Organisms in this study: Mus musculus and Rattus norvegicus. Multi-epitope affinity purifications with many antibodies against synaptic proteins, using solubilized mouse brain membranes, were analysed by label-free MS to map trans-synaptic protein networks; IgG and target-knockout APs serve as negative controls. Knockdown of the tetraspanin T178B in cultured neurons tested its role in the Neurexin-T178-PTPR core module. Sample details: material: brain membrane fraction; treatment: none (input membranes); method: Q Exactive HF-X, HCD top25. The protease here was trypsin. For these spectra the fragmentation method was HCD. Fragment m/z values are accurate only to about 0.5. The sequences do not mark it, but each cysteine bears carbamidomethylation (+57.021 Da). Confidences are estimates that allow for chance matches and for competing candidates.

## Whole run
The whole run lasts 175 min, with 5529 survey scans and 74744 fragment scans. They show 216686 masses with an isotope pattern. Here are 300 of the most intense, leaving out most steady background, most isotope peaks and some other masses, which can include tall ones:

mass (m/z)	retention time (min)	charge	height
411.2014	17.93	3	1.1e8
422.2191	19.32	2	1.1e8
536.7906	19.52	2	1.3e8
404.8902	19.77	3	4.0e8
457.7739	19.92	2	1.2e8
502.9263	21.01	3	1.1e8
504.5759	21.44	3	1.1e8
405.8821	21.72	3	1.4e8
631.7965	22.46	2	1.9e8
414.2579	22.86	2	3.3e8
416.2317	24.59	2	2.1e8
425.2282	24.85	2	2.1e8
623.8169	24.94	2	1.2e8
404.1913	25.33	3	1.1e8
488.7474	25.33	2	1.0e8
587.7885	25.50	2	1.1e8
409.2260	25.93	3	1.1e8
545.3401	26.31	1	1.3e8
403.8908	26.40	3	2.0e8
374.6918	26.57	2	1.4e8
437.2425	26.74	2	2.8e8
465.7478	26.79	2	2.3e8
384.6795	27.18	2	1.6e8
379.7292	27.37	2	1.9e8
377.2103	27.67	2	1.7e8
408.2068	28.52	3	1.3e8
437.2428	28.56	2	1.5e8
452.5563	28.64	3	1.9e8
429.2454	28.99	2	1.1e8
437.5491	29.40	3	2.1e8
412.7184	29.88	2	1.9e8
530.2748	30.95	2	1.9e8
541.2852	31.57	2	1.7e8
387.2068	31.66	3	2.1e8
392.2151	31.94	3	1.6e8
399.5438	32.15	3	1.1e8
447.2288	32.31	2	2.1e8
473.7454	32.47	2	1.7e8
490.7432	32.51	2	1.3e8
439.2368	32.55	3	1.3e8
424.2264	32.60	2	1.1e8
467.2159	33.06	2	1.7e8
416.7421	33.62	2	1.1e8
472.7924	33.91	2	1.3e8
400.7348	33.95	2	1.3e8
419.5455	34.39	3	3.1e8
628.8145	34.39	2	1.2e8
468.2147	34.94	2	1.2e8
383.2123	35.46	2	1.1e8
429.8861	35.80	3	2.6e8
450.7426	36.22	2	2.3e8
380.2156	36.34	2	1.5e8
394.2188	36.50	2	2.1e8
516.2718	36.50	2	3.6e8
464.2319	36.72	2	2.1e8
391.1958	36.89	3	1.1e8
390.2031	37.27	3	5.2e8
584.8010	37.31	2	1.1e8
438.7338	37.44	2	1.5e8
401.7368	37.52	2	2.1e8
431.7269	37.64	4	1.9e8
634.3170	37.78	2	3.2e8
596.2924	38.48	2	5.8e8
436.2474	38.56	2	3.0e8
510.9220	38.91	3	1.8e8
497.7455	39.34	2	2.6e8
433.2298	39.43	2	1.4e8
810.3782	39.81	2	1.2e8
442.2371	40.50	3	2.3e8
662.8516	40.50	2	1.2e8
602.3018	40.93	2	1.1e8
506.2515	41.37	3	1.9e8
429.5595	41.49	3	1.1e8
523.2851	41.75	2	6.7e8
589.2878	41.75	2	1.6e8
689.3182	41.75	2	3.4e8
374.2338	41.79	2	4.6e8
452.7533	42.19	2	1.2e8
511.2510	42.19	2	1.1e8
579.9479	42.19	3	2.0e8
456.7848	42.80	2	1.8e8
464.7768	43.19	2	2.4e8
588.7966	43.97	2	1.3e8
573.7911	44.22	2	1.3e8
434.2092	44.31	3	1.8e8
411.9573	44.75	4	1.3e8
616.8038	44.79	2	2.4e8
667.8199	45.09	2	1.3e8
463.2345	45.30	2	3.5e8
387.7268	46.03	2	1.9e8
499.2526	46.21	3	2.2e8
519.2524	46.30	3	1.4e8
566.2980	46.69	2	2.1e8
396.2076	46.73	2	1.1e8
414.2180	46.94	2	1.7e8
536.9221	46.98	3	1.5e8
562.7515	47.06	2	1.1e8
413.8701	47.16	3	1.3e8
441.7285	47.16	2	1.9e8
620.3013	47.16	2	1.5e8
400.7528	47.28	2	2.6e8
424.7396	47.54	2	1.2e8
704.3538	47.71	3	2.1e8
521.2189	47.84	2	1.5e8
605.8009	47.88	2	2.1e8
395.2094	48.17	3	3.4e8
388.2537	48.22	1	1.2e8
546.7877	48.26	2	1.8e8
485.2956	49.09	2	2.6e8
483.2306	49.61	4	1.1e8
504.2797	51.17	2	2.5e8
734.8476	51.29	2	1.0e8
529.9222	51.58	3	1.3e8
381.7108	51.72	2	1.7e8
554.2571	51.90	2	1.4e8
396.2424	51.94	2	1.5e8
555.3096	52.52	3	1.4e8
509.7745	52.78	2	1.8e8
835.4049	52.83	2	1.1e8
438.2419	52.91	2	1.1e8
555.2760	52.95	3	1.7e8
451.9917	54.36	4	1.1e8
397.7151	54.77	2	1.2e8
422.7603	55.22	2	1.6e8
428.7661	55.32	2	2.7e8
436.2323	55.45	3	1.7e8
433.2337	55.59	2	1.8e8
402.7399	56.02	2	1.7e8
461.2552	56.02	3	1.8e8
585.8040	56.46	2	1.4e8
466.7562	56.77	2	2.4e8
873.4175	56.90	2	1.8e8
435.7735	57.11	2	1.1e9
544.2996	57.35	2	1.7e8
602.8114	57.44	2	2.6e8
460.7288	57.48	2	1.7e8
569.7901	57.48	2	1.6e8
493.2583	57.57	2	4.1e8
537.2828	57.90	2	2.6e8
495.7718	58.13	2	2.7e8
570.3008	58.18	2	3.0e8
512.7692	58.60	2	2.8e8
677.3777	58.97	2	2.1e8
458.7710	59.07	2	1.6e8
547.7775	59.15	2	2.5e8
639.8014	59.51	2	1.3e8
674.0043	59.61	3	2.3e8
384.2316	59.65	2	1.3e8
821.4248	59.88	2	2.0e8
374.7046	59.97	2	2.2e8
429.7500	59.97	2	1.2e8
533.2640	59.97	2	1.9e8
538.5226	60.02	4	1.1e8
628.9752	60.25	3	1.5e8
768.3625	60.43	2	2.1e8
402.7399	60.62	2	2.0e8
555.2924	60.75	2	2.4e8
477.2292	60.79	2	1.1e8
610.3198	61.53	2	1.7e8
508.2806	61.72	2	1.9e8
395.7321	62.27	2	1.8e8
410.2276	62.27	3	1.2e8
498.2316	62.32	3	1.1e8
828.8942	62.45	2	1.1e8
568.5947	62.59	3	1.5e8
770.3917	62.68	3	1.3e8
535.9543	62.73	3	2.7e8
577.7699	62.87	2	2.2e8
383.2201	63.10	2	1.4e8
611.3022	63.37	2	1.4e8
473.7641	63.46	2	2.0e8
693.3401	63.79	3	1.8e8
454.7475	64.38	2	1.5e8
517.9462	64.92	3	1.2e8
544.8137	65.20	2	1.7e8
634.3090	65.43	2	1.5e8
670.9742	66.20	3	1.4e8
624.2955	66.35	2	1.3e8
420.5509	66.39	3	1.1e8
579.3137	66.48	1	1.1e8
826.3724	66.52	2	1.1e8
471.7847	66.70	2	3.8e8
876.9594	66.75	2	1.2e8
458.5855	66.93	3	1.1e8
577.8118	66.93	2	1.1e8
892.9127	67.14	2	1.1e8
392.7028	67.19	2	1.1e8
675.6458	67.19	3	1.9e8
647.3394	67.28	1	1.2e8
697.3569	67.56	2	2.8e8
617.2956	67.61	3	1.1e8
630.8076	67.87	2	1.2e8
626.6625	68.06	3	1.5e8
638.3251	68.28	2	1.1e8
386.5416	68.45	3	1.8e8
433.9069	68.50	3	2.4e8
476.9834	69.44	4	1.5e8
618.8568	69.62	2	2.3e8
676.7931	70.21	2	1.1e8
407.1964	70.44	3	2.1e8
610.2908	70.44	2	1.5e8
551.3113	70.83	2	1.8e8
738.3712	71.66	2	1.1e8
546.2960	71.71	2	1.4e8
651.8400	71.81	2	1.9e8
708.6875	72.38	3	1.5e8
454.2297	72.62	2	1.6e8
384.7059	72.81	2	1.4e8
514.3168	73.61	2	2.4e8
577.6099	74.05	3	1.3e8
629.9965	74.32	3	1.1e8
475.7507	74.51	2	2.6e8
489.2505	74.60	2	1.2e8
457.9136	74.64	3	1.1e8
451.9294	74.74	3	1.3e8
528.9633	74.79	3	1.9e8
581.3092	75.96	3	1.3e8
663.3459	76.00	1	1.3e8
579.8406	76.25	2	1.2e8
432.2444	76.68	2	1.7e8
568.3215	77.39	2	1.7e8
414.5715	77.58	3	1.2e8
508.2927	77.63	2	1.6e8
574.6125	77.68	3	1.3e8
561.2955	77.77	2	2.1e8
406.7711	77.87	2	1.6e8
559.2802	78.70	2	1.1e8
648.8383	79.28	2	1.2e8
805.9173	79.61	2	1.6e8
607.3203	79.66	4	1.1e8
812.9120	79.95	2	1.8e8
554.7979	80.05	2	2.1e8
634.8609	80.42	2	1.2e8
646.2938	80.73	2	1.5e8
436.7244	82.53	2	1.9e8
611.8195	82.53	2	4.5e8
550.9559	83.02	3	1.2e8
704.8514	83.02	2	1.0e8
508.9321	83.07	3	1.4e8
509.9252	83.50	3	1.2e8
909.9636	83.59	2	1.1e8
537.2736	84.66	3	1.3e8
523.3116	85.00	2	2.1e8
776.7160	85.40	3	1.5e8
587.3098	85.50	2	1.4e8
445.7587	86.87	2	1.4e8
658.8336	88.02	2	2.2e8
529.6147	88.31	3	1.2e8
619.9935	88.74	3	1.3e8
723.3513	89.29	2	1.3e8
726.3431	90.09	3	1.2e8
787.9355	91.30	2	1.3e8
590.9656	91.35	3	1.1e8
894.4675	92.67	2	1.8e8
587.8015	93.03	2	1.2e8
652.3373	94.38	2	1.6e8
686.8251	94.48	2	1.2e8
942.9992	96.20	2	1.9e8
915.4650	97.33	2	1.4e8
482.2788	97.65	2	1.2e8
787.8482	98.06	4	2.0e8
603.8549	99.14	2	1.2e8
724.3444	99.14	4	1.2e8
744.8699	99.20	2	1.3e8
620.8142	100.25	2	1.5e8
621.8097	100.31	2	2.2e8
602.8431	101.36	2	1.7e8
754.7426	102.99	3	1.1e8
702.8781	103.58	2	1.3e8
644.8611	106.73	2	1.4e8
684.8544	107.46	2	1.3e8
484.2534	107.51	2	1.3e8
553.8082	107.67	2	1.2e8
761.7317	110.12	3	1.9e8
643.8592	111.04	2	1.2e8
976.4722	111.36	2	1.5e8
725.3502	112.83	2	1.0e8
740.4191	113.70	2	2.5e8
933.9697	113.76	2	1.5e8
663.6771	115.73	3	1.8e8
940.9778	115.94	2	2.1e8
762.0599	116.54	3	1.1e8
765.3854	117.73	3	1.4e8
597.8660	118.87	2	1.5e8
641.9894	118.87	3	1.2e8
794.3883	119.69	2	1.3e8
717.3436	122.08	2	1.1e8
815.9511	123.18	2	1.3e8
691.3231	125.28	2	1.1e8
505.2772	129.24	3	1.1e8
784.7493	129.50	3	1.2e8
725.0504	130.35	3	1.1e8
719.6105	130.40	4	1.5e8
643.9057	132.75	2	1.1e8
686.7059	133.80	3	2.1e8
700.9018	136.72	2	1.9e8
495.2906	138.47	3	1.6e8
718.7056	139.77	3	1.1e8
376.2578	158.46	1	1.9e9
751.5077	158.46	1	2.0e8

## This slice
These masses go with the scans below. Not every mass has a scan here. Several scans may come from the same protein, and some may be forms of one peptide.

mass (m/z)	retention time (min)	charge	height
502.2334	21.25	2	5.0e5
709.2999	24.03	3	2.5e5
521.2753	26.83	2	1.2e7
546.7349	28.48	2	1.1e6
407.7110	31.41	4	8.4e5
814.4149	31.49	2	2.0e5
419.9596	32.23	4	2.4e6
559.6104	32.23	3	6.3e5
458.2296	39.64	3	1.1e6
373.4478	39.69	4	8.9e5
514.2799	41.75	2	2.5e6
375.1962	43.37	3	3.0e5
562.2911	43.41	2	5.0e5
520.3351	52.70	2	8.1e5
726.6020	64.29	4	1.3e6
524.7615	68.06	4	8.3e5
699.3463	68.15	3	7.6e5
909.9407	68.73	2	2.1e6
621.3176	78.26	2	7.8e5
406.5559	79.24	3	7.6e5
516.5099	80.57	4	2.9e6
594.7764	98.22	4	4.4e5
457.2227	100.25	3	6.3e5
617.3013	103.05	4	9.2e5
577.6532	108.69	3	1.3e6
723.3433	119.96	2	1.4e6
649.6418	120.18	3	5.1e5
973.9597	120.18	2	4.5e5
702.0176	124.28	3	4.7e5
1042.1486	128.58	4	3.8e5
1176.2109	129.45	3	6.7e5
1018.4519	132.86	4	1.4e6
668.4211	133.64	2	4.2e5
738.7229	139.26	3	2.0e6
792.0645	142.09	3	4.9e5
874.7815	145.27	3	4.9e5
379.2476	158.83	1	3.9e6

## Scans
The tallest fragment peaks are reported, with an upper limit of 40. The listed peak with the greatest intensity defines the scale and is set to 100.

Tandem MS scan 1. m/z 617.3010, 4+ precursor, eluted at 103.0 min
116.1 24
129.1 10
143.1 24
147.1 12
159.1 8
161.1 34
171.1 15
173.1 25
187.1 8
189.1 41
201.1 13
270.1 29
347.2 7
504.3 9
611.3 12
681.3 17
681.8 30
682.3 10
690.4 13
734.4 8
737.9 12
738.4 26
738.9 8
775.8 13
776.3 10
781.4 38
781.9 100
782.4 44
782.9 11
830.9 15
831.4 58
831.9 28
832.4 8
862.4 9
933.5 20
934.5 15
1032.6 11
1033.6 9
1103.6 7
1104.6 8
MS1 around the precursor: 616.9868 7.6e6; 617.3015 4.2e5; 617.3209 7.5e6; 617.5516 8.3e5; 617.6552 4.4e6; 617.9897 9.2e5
Annotated peaks:
  147.1 y1 +K
  504.3 y4 +TQK
  734.4 y6 +TE
  681.8 y11++
  116.1 b1 +[Formyl]-S
  776.3 b6
  1104.6 b10
  1032.6 b18++
  129.1 y1-H2O
  159.1 Imm-W
Best match: [Formyl]-SQQFEQAADAELSWITETQKK, 30%; or S[Formyl]QQFEQAADAELSWITETQKK, 5%
Protein: Dystonin (Dst, Q91ZU6), if the peptide is right

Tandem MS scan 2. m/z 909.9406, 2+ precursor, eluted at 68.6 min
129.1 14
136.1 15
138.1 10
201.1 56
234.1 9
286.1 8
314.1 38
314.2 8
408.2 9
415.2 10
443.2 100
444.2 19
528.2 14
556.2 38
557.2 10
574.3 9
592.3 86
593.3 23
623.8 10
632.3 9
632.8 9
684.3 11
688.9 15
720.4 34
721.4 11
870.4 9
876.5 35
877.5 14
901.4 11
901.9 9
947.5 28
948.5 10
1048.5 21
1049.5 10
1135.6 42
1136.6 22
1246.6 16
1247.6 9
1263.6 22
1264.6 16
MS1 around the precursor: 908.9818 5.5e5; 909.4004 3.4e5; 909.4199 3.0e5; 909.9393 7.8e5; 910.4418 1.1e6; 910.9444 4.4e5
Annotated peaks:
  1135.6 y10
  1263.6 y11 +Q
  632.3 y11++
  688.9 y12++ +I
  314.1 b3 +IEA
  443.2 b4 +E
  556.2 b5 +I
  684.3 b6 +Q
  129.1 y1-H2O
  1246.6 y11-NH3
  286.1 a3
  415.2 a4
  528.2 a5
  901.9 precursor-NH3++
  444.2 b4 13C
  557.2 b5 13C
  1136.6 y10 13C
  1247.6 y11-NH3 13C
  1264.6 y11 13C
Best match: IEAEIQGAVEACLCQK, 90%
Protein: Niban apoptosis regulator 3 (Niban3, D3YZB0)

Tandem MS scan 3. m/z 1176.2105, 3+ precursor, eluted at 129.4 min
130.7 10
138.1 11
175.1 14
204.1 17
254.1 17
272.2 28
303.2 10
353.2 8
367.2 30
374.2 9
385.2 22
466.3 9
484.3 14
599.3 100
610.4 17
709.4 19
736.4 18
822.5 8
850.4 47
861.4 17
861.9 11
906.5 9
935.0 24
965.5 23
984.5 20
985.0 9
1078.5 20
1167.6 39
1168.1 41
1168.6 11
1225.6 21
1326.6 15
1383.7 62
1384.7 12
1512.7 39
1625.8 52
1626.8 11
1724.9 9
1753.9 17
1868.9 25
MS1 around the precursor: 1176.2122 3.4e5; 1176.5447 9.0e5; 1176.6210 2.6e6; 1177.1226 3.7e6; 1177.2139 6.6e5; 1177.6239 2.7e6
Annotated peaks:
  138.1 y2++ +QK
  861.4 y15++
  1167.6 b11
  1078.5 b19++
  484.3 y4-NH3
  1225.6 y11-NH3
Best match: DGEGACYTSLISDICYPPREDSAYFTGILQK, 60%
Protein: Reticulon-1 (Rtn1, Q64548, Rattus norvegicus), if the peptide is right

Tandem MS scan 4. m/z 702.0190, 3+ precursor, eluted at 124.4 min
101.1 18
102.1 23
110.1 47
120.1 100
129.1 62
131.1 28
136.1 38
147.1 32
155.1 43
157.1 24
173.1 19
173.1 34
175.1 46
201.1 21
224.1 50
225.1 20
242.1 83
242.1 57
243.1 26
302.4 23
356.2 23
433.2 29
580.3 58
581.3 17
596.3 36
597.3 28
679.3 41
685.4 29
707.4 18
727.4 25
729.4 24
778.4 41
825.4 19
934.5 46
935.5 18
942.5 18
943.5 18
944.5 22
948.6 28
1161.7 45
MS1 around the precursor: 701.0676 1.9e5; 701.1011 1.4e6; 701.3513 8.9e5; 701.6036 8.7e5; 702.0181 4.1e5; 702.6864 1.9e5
Annotated peaks:
  147.1 y1 +K
  242.1 b2 +QL
  157.1 b3++ +A
  685.4 b6 +QDE
  944.5 b9 +STA
  580.3 b11++ +IT
  129.1 y1-H2O
  356.2 y3-NH3
  224.1 b2-H2O
  101.1 a1
Best match: QLAQDESTAITSEQNDILK, 60%
Protein: Proline-rich coiled-coil 2C (Prrc2c, A0ABK0LXS5, Rattus norvegicus), if the peptide is right

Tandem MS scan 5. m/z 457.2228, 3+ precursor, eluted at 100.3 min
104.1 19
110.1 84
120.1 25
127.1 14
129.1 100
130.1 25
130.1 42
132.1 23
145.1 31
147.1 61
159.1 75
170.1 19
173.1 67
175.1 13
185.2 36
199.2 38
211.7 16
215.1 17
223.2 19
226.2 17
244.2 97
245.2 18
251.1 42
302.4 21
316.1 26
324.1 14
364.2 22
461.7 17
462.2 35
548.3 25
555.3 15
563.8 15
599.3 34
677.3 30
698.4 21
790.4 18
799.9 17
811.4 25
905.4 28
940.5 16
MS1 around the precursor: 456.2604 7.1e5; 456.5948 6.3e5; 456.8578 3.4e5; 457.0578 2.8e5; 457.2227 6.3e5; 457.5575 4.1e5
Annotated peaks:
  147.1 y2 +GA
  244.2 y3 +P
  811.4 y8
  563.8 b11++
  129.1 y2-H2O
  226.2 y3-H2O
  173.1 a2
  461.7 b10-H2O++ or y9-H2O++
  940.5 y9 or b10
  159.1 Imm-W
Best match: EAAGTERPAGWPGA, 45%
Protein: VPS10 domain-containing receptor SorCS3 (Sorcs3, Q8VI51), if the peptide is right

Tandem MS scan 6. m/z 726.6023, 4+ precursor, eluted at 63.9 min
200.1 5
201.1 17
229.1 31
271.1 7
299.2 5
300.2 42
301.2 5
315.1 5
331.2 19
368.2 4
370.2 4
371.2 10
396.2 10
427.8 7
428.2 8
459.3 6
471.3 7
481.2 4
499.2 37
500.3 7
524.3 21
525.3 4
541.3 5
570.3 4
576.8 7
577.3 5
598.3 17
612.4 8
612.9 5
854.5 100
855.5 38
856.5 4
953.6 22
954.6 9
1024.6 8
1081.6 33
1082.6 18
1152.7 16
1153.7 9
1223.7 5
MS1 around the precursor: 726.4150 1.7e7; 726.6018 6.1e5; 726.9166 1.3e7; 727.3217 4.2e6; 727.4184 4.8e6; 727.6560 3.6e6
Annotated peaks: no assignments
Best match: unidentified

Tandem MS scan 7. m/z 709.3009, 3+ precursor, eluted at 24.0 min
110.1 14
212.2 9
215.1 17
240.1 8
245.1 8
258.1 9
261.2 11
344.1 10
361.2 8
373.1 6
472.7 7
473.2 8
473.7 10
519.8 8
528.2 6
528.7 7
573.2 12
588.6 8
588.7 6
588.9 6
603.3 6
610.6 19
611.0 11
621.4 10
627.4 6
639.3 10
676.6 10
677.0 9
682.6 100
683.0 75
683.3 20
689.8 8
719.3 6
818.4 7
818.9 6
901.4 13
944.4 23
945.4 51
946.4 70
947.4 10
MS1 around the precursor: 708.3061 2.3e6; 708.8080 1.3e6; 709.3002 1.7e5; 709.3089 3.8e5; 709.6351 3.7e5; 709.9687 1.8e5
Annotated peaks:
  245.1 y4++
  639.3 y11++
  719.3 y12++ +C
  258.1 b2 +CP
  682.6 b12++
  240.1 b2-H2O
Best match: CPAVCTCSKDNALCENAR, 90%
Protein: Leucine-rich glioma-inactivated protein 1 (Lgi1, Q9JIA1)

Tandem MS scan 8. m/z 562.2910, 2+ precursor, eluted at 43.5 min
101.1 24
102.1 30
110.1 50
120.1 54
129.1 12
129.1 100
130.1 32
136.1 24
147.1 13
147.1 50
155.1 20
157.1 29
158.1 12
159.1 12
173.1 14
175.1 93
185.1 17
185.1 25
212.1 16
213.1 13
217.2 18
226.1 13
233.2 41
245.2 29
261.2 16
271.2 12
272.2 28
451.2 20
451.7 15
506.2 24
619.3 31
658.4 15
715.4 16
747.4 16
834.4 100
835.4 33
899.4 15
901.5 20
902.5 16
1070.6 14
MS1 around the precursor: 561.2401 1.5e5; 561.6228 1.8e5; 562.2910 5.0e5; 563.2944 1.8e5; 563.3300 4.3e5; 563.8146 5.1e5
Annotated peaks:
  175.1 y1 +R
  217.2 b2 +ES
  451.2 b4 +SF
  157.1 y1-H2O
  102.1 a1
  120.1 Imm-F
Best match: ESSFQELKR, 90%
Protein: Zinc finger protein 454 (Znf354b, A0ABK0L7Y9, Rattus norvegicus)

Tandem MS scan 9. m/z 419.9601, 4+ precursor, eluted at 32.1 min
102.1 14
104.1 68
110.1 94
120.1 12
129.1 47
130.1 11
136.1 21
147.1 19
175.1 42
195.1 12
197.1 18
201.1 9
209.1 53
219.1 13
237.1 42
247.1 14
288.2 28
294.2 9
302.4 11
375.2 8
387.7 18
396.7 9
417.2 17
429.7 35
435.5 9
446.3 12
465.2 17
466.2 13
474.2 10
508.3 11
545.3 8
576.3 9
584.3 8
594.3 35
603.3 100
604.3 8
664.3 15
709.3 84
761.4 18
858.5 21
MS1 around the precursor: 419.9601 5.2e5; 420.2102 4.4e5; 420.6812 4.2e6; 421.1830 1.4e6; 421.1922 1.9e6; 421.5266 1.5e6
Annotated peaks:
  175.1 y1 +R
  375.2 y3 +EA
  446.3 y4 +A
  288.2 y5++ +E
  474.2 y12+++
  508.3 b8++
  576.3 a4
Best match: KECWVVGRSEAEAR, 95%
Protein: Valine--tRNA ligase, mitochondrial (Vars2, Q3U2A8)

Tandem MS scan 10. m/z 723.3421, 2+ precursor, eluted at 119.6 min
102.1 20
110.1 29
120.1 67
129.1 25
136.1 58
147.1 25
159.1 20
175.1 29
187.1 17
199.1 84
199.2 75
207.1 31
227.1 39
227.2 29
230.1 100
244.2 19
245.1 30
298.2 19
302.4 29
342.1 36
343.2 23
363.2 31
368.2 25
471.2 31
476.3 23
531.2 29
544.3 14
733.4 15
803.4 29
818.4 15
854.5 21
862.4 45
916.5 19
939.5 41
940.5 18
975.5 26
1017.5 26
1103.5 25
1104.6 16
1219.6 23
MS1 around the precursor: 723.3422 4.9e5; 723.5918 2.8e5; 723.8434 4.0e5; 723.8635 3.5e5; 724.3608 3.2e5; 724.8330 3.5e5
Annotated peaks:
  175.1 y1 +R
  531.2 y5
  975.5 y10
  471.2 b4
  343.2 b3 or y3
  1103.5 y11 or b11
Best match: ARDQGNDSASTAPR, 90%
Protein: Oxidation resistance protein 1 (Oxr1, Q4KMM3)

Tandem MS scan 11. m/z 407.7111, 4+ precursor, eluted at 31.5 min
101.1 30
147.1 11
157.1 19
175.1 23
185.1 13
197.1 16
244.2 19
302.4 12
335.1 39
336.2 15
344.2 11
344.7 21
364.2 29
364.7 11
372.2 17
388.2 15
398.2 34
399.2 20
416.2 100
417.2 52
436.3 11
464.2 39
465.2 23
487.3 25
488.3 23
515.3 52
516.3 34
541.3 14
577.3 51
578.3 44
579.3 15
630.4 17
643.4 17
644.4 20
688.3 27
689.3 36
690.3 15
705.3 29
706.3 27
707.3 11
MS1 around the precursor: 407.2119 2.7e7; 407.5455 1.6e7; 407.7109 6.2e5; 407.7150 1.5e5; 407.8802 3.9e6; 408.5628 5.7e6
Annotated peaks:
  175.1 y1 +R
  516.3 y5
  302.4 y6++ +S
  416.2 b8++
  157.1 y1-H2O
  417.2 y4 or b4
Best match: [Acetyl]-MAATAQQSPPSVGGKR, 90%
Protein: THUMP domain containing 1 (AABR07005588.1, A0ABK0LET2, Rattus norvegicus)

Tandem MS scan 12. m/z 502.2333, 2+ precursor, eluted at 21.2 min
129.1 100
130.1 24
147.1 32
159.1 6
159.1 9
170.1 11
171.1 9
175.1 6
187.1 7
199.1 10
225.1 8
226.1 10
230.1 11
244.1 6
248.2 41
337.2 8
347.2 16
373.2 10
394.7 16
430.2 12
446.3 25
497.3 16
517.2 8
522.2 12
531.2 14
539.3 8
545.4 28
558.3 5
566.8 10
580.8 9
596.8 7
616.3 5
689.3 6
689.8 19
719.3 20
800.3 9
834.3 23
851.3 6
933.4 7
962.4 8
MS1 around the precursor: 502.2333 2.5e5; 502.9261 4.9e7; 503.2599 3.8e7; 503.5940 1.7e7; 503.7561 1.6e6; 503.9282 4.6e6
Annotated peaks:
  175.1 y1 +R
  446.3 y4 +AAE
  430.2 b3 +WDQ
  558.3 b5 +AG
  800.3 y8-NH3
Best match: WDQAGAAER, 40%
Protein: MHC class II antigen D (H2-D1, A0A2Z4T1G2), if the peptide is right

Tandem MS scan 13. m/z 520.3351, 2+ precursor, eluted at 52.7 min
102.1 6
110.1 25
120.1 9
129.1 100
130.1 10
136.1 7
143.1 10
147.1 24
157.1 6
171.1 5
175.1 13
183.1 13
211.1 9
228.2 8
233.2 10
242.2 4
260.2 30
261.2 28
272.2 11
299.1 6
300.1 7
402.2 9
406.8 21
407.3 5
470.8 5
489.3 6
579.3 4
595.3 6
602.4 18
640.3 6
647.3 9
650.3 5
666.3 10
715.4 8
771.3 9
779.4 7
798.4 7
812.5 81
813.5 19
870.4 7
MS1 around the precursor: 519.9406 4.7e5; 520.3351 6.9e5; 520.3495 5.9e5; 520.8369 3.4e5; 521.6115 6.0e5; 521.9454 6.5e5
Annotated peaks:
  175.1 y1 +R
  489.3 y4 +NSI
  602.4 y5 +L
  715.4 y6 +L
  812.5 y7 +P
  406.8 y7++
  470.8 y8++ +K
  228.2 b2 +VK
  157.1 y1-H2O
  211.1 b2-NH3
  813.5 y7 13C
Best match: VKPLLNSIR, 90%

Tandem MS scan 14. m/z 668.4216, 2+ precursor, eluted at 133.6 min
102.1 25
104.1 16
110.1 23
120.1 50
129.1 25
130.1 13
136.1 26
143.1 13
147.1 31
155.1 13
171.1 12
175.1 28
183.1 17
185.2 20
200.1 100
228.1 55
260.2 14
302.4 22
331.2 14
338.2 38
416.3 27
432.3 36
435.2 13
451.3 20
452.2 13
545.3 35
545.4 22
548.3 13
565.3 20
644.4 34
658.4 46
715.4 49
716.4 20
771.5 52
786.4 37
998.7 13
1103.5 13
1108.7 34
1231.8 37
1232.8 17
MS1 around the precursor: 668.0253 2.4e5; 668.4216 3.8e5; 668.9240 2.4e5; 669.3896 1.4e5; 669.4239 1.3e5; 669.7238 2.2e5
Annotated peaks:
  147.1 y1 +K
  260.2 y2 +L
  658.4 y5 +ERL
  771.5 y6 +I
  998.7 y8 +NI
  338.2 b3 +[Gln->pyro-Glu]-QIL
  452.2 b4 +N
  565.3 b5 +I
  129.1 y1-H2O
  435.2 b4-NH3
  548.3 b5-NH3
Best match: [Gln->pyro-Glu]-QILNIIERLLK, 99%
Protein: DNA excision repair protein ERCC-6-like (Ercc6l, D4A0G9, Rattus norvegicus)

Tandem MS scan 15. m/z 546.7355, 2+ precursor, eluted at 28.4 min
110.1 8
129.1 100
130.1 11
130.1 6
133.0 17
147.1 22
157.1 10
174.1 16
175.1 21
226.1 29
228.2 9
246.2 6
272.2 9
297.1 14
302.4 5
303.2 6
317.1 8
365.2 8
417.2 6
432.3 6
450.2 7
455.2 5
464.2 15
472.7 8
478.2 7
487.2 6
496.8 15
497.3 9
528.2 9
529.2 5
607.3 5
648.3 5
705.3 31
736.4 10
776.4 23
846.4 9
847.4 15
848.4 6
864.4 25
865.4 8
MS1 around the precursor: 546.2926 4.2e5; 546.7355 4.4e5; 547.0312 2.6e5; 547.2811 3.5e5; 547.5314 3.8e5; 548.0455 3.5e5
Annotated peaks:
  175.1 y1 +R
  246.2 y2 +A
  648.3 b5
  705.3 b6 +G
  776.4 b7 +A
  847.4 b8 +A
  228.2 y2-H2O
  848.4 b8 13C
Best match: MEEEEGAAAR, 70%; or EDGTDAEQAR selected as M+1, 10%
Protein: Mitogen-activated protein kinase kinase kinase 10 (Map3k10, Q66L42), if the peptide is right

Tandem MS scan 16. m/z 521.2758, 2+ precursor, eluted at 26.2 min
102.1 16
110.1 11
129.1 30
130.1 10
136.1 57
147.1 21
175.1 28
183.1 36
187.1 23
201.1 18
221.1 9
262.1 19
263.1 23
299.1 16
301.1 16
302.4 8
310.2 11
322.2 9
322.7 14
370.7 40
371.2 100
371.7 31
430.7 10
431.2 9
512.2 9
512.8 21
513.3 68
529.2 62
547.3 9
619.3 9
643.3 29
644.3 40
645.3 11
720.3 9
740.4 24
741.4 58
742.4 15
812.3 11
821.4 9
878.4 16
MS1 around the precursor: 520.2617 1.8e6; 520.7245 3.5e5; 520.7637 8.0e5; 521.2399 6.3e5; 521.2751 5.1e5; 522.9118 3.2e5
Annotated peaks:
  529.2 y4
  262.1 b3 +SSS
  513.3 b6 +PGP
  147.1 a2
  175.1 y1 or b2
Best match: SSSPGPPTRR, 90%
Protein: Spermatogenesis associated 33 (Spata33, A0A1D5RLG4)

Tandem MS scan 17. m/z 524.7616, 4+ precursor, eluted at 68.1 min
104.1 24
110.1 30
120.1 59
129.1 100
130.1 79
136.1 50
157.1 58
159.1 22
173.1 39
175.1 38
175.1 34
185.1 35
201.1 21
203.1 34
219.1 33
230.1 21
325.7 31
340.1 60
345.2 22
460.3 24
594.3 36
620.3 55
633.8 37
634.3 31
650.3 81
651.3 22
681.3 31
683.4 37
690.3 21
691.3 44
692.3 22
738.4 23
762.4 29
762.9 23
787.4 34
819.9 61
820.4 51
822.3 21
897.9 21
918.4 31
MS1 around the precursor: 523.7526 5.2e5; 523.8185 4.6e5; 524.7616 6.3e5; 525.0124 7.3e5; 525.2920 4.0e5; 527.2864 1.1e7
Annotated peaks:
  460.3 y4
  620.3 y5 +C
  820.4 y7 +AE
  633.8 y11++
  819.9 y15++
  230.1 b4++
  129.1 y1-H2O
  594.3 b11-H2O++
  120.1 Imm-F
Best match: EELSSVGEQVFAAECILSK, 90%
Protein: Chromobox protein homolog 2 (Cbx2, P30658)

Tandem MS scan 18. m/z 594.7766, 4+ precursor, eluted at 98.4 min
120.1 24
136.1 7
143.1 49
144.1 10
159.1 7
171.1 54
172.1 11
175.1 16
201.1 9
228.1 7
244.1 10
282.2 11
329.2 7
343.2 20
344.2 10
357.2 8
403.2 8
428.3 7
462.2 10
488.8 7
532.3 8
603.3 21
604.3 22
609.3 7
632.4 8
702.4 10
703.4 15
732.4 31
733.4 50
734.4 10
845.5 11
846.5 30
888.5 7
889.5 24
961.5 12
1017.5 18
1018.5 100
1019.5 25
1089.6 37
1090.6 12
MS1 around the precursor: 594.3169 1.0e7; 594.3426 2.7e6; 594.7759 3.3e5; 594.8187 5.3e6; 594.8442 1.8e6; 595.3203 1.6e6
Annotated peaks: no assignments
Best match: unknown

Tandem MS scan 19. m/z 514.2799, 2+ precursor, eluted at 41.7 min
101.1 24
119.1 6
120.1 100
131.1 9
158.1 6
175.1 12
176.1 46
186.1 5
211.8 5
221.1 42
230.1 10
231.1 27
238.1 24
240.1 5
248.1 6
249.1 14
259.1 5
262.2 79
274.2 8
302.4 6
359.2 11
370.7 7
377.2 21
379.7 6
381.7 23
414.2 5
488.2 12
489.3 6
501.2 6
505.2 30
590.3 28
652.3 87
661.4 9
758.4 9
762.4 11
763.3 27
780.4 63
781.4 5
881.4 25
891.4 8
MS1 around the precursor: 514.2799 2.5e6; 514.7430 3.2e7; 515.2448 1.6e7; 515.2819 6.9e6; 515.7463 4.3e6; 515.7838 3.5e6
Annotated peaks: no assignments
Best match: unidentified

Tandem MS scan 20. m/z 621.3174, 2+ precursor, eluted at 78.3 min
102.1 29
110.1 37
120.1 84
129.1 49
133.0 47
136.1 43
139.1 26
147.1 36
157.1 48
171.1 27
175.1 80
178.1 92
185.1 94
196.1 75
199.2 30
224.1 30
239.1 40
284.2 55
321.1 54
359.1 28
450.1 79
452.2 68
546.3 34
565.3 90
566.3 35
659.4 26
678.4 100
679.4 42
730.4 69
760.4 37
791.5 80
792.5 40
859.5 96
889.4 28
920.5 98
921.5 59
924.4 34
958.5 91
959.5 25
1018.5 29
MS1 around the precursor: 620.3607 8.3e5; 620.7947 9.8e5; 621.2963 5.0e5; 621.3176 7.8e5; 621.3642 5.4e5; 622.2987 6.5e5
Annotated peaks:
  175.1 y1 +R
  791.5 y6
  678.4 b5
  920.5 b7 +LE
  157.1 y1-H2O
  129.1 a1
  136.1 Imm-Y
  679.4 b5 13C
  792.5 y6 13C
  921.5 b7 13C
Best match: RYMARLEM[Oxidation]R, 30%; or RYM[Oxidation]ARLEMR, 15%
Protein: Serine/threonine-protein phosphatase with EF-hands 2 (Ppef2, O35385), if the peptide is right

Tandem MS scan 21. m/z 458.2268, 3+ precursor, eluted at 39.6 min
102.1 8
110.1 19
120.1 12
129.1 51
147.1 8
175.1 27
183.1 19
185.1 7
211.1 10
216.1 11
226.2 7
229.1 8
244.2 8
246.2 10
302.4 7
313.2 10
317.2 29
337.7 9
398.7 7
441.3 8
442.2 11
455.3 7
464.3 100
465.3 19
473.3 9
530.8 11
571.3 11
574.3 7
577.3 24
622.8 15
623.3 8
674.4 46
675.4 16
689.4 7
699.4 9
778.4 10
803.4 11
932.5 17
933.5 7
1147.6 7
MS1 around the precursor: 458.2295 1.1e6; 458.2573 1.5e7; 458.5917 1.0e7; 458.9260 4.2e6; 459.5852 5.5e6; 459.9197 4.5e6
Annotated peaks:
  175.1 y1 +R
  226.2 y5+++
  803.4 y6 +Q
  530.8 y8++ +EQ
  622.8 y10++ +AL
  313.2 b3 +KAL
  442.2 b4 +E
  183.1 b2-NH3
  110.1 Imm-H
Best match: KALEQQM[Oxidation]ESHR, 99%
Protein: Kinesin heavy chain isoform 5C (Kif5c, P28738)

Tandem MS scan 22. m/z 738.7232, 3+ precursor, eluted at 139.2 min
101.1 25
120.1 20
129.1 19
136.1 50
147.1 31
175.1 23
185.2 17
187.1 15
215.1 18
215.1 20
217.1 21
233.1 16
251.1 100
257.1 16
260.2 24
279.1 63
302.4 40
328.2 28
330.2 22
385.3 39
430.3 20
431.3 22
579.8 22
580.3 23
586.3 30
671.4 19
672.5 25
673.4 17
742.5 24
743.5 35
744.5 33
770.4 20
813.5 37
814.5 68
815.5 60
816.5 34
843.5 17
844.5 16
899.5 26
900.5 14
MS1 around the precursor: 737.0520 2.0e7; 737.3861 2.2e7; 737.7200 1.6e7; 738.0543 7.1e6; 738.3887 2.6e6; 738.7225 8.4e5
Annotated peaks:
  175.1 y1 +R
  814.5 y6
  187.1 b2 +SV
  430.3 b4 +NE
  586.3 b5 +R
  672.5 b12++
  120.1 Imm-F
Best match: SVNERSAFNLPQGRLSPWR, 99%
Protein: Ephexin-1 (Ngef, Q8CHT1)

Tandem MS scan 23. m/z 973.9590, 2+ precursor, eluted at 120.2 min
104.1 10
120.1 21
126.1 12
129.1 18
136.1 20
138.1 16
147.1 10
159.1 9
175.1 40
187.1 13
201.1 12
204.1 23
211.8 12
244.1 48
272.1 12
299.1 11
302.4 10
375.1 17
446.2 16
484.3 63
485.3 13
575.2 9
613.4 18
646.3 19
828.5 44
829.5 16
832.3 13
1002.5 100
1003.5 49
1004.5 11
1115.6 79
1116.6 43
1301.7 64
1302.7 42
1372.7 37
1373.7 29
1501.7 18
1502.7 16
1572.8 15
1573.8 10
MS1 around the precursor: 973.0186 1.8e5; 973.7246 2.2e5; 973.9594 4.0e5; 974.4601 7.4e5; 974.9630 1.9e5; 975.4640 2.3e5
Annotated peaks:
  175.1 y1 +R
  446.2 y4 +GTL
  575.2 y5 +E
  646.3 y6 +A
  832.3 y8 +EG
  1115.6 b10
  1301.7 b12 +EG
  1372.7 b13 +A
  1501.7 b14 +E
  375.1 a3
  159.1 Imm-W
  1116.6 b10 13C
  1302.7 b12 13C
  1373.7 b13 13C
  1502.7 b14 13C
Best match: DWTGAWGRGQEGAEGTLR, 85%
Protein: Beta-transducin repeat containing E3 ubiquitin protein ligase (Btrc, A0A8I6G2R1, Rattus norvegicus)

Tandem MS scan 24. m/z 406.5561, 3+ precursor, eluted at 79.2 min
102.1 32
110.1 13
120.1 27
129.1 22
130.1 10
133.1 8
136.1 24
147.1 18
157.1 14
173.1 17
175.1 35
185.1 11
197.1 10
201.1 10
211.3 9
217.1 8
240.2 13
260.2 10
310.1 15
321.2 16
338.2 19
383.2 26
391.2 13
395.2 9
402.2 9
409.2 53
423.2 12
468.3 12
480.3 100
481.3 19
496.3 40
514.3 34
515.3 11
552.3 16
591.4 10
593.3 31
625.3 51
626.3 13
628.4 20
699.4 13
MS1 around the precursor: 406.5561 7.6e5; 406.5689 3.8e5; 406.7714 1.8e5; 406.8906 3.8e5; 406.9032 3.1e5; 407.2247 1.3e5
Annotated peaks:
  147.1 y1 +K
  260.2 y2 +L
  391.2 y3 +M
  591.4 y5 +TV
  129.1 y1-H2O
  217.1 b2-H2O
  120.1 Imm-F
Best match: SFFMLTVMLK selected as M+1, 50%; or LPVVACFHFK, 15%

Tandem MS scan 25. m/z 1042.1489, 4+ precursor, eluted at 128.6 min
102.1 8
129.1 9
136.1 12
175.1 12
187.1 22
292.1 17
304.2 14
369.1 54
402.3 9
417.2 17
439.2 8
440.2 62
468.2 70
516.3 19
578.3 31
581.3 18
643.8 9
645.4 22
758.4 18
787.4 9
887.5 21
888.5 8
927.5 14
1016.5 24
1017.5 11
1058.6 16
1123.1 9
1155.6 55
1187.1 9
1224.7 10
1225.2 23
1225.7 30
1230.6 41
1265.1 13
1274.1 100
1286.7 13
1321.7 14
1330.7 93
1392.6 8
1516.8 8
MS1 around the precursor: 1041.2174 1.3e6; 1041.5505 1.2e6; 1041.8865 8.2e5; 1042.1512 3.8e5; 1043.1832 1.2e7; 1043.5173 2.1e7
Annotated peaks: no assignments
Best match: unknown

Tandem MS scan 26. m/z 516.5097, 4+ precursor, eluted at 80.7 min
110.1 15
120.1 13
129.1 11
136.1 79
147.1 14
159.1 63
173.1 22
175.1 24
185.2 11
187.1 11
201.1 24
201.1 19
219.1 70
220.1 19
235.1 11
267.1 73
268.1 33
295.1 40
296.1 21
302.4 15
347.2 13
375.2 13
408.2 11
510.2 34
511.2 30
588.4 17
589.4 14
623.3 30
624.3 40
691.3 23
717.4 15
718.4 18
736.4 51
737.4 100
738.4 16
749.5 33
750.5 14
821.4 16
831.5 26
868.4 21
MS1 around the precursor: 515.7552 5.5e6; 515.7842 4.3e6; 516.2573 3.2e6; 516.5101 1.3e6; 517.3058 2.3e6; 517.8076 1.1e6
Annotated peaks:
  175.1 y1 +R
  201.1 y3++ +EP
  718.4 b8
  295.1 y5++ or b7++
  408.2 y7++ or b9++
  110.1 Imm-H
Best match: QASGSSAEPHQAPLLSTEPR, 90%
Protein: LIM domain only 7 (Lmo7, E9PYF4)

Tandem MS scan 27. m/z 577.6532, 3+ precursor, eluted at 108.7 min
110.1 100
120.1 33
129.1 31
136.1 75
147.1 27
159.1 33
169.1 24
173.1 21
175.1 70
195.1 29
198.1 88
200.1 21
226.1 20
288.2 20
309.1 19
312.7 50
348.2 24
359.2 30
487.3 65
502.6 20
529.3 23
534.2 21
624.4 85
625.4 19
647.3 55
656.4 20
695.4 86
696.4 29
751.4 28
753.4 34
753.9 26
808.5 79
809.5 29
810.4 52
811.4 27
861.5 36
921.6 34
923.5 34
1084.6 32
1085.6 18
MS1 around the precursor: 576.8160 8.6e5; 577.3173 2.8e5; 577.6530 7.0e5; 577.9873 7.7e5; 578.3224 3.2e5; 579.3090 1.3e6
Annotated peaks:
  147.1 y1 +K
  175.1 y3++ +MA
  808.5 y8
  921.6 y9 +L
  810.4 b7
  923.5 b8 +L
  129.1 y1-H2O
  200.1 a2 or y2-H2O
  809.5 y8 13C
  811.4 b7 13C
Best match: ARQVELLLVADSSMAK, 90%
Protein: A disintegrin and metalloproteinase with thrombospondin motifs 5 (Adamts5, Q6TY19, Rattus norvegicus)

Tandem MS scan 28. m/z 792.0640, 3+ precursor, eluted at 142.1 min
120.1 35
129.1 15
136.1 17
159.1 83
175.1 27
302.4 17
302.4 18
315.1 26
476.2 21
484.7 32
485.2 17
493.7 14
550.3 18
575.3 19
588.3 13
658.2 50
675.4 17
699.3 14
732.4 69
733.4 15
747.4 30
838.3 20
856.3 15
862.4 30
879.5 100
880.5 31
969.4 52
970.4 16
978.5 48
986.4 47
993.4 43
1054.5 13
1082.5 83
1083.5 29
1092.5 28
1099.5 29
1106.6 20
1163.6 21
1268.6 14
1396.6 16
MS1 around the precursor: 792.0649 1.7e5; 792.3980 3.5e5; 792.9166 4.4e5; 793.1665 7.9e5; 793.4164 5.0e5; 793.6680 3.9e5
Annotated peaks: no assignments
Best match: unknown

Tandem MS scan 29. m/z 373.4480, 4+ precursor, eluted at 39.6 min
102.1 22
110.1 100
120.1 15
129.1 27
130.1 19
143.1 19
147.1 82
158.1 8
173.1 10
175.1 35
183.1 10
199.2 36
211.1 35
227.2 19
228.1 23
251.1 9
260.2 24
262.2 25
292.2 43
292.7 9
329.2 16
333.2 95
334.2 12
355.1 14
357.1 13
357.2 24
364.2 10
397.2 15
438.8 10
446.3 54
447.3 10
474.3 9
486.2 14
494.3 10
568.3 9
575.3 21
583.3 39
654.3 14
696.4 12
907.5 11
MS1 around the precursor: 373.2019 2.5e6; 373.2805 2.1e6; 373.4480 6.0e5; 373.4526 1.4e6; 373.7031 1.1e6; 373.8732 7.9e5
Annotated peaks: no assignments
Best match: unassigned

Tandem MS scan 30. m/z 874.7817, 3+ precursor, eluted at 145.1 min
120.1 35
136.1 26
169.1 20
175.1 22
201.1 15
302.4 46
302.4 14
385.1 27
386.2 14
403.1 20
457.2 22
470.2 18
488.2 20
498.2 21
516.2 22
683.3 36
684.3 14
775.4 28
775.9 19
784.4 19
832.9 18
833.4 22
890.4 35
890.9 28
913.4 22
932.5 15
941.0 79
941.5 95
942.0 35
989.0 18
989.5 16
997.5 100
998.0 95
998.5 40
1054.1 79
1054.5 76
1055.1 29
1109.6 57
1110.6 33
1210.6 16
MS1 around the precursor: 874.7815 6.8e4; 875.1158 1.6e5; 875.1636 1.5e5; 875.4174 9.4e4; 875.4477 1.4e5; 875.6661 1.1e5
Annotated peaks: no assignments
Best match: no confident match

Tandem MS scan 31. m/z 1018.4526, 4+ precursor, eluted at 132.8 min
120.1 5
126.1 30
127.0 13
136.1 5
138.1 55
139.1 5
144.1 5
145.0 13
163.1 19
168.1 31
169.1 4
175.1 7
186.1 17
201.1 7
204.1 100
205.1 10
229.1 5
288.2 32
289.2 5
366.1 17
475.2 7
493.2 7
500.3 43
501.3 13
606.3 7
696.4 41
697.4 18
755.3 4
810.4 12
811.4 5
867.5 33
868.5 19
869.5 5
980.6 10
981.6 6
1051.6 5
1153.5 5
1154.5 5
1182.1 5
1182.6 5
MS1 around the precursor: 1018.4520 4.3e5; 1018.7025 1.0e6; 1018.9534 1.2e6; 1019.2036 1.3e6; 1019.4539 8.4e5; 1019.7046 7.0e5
Annotated peaks:
  175.1 y1 +R
  186.1 b3++ +LKE
  500.3 b8++
  136.1 Imm-Y
Best match: LKEYEAQHRQSSTLDPADWPDGSYPTLDGSSTCNSR selected as M+2, 15%; or LKEYEAQHRQ[Deamidated]SSTLDPADWPDGSYPTLDGSSTCNSR selected as M+1, 10%; or LKEYEAQ[Deamidated]HRQSSTLDPADWPDGSYPTLDGSSTCNSR selected as M+1, 10%; or TVTAREWRCCPGHSGVTCEEGSPGFLEPTWSGSSMR selected as M+2, 5%
Protein: SAM and SH3 domain-containing protein 1 (Sash1, P59808), if the peptide is right

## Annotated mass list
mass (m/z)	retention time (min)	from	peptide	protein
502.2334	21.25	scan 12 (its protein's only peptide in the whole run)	WDQAGAAER (only a guess)	H2-D1, if the peptide is right (rests on one peptide)
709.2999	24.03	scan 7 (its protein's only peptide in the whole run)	CPAVCTCSKDNALCENAR	Lgi1 (rests on one peptide)
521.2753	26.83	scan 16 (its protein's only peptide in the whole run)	SSSPGPPTRR	Spata33 (rests on one peptide)
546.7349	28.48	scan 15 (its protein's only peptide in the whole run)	MEEEEGAAAR (uncertain)	Map3k10, if the peptide is right (rests on one peptide)
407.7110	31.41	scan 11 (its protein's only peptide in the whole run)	[Acetyl]-MAATAQQSPPSVGGKR	THUMP domain containing 1 (A0ABK0LET2) (rests on one peptide)
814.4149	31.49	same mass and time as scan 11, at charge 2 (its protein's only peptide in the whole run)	[Acetyl]-MAATAQQSPPSVGGKR	THUMP domain containing 1 (A0ABK0LET2) (rests on one peptide)
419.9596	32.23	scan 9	KECWVVGRSEAEAR	Vars2
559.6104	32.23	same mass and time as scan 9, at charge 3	KECWVVGRSEAEAR	Vars2
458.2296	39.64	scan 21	KALEQQM[Oxidation]ESHR	Kif5c
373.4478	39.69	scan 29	no label	-
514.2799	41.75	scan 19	no label	-
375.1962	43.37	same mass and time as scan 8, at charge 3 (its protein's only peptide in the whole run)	ESSFQELKR	Znf354b (rests on one peptide)
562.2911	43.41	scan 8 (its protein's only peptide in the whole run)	ESSFQELKR	Znf354b (rests on one peptide)
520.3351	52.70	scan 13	VKPLLNSIR	-
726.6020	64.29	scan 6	no label	-
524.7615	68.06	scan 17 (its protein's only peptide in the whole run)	EELSSVGEQVFAAECILSK	Cbx2 (rests on one peptide)
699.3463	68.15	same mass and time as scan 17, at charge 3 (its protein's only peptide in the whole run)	EELSSVGEQVFAAECILSK	Cbx2 (rests on one peptide)
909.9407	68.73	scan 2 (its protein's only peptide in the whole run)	IEAEIQGAVEACLCQK	Niban3 (rests on one peptide)
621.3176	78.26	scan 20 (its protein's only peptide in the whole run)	RYMARLEM[Oxidation]R (only a guess)	Ppef2, if the peptide is right (rests on one peptide)
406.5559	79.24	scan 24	SFFMLTVMLK selected as M+1 (only a guess)	-
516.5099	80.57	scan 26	QASGSSAEPHQAPLLSTEPR	Lmo7
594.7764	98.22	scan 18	no label	-
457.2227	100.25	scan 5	EAAGTERPAGWPGA (only a guess)	Sorcs3, if the peptide is right
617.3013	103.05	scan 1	[Formyl]-SQQFEQAADAELSWITETQKK (only a guess)	Dst, if the peptide is right
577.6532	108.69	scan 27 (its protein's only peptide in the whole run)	ARQVELLLVADSSMAK	Adamts5 (rests on one peptide)
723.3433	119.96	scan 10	ARDQGNDSASTAPR	Oxr1
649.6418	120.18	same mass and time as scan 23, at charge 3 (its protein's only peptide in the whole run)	DWTGAWGRGQEGAEGTLR	Btrc (rests on one peptide)
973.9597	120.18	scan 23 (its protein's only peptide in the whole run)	DWTGAWGRGQEGAEGTLR	Btrc (rests on one peptide)
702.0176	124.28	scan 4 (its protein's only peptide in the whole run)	QLAQDESTAITSEQNDILK (uncertain)	Prrc2c, if the peptide is right (rests on one peptide)
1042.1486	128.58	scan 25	no label	-
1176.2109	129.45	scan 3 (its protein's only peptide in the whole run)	DGEGACYTSLISDICYPPREDSAYFTGILQK (uncertain)	Rtn1, if the peptide is right (rests on one peptide)
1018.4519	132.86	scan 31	LKEYEAQHRQSSTLDPADWPDGSYPTLDGSSTCNSR selected as M+2 (only a guess)	Sash1, if the peptide is right
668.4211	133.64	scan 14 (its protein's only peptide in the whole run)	[Gln->pyro-Glu]-QILNIIERLLK	Ercc6l (rests on one peptide)
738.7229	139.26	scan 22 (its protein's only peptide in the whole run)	SVNERSAFNLPQGRLSPWR	Ngef (rests on one peptide)
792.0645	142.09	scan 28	no label	-
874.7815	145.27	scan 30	no label	-
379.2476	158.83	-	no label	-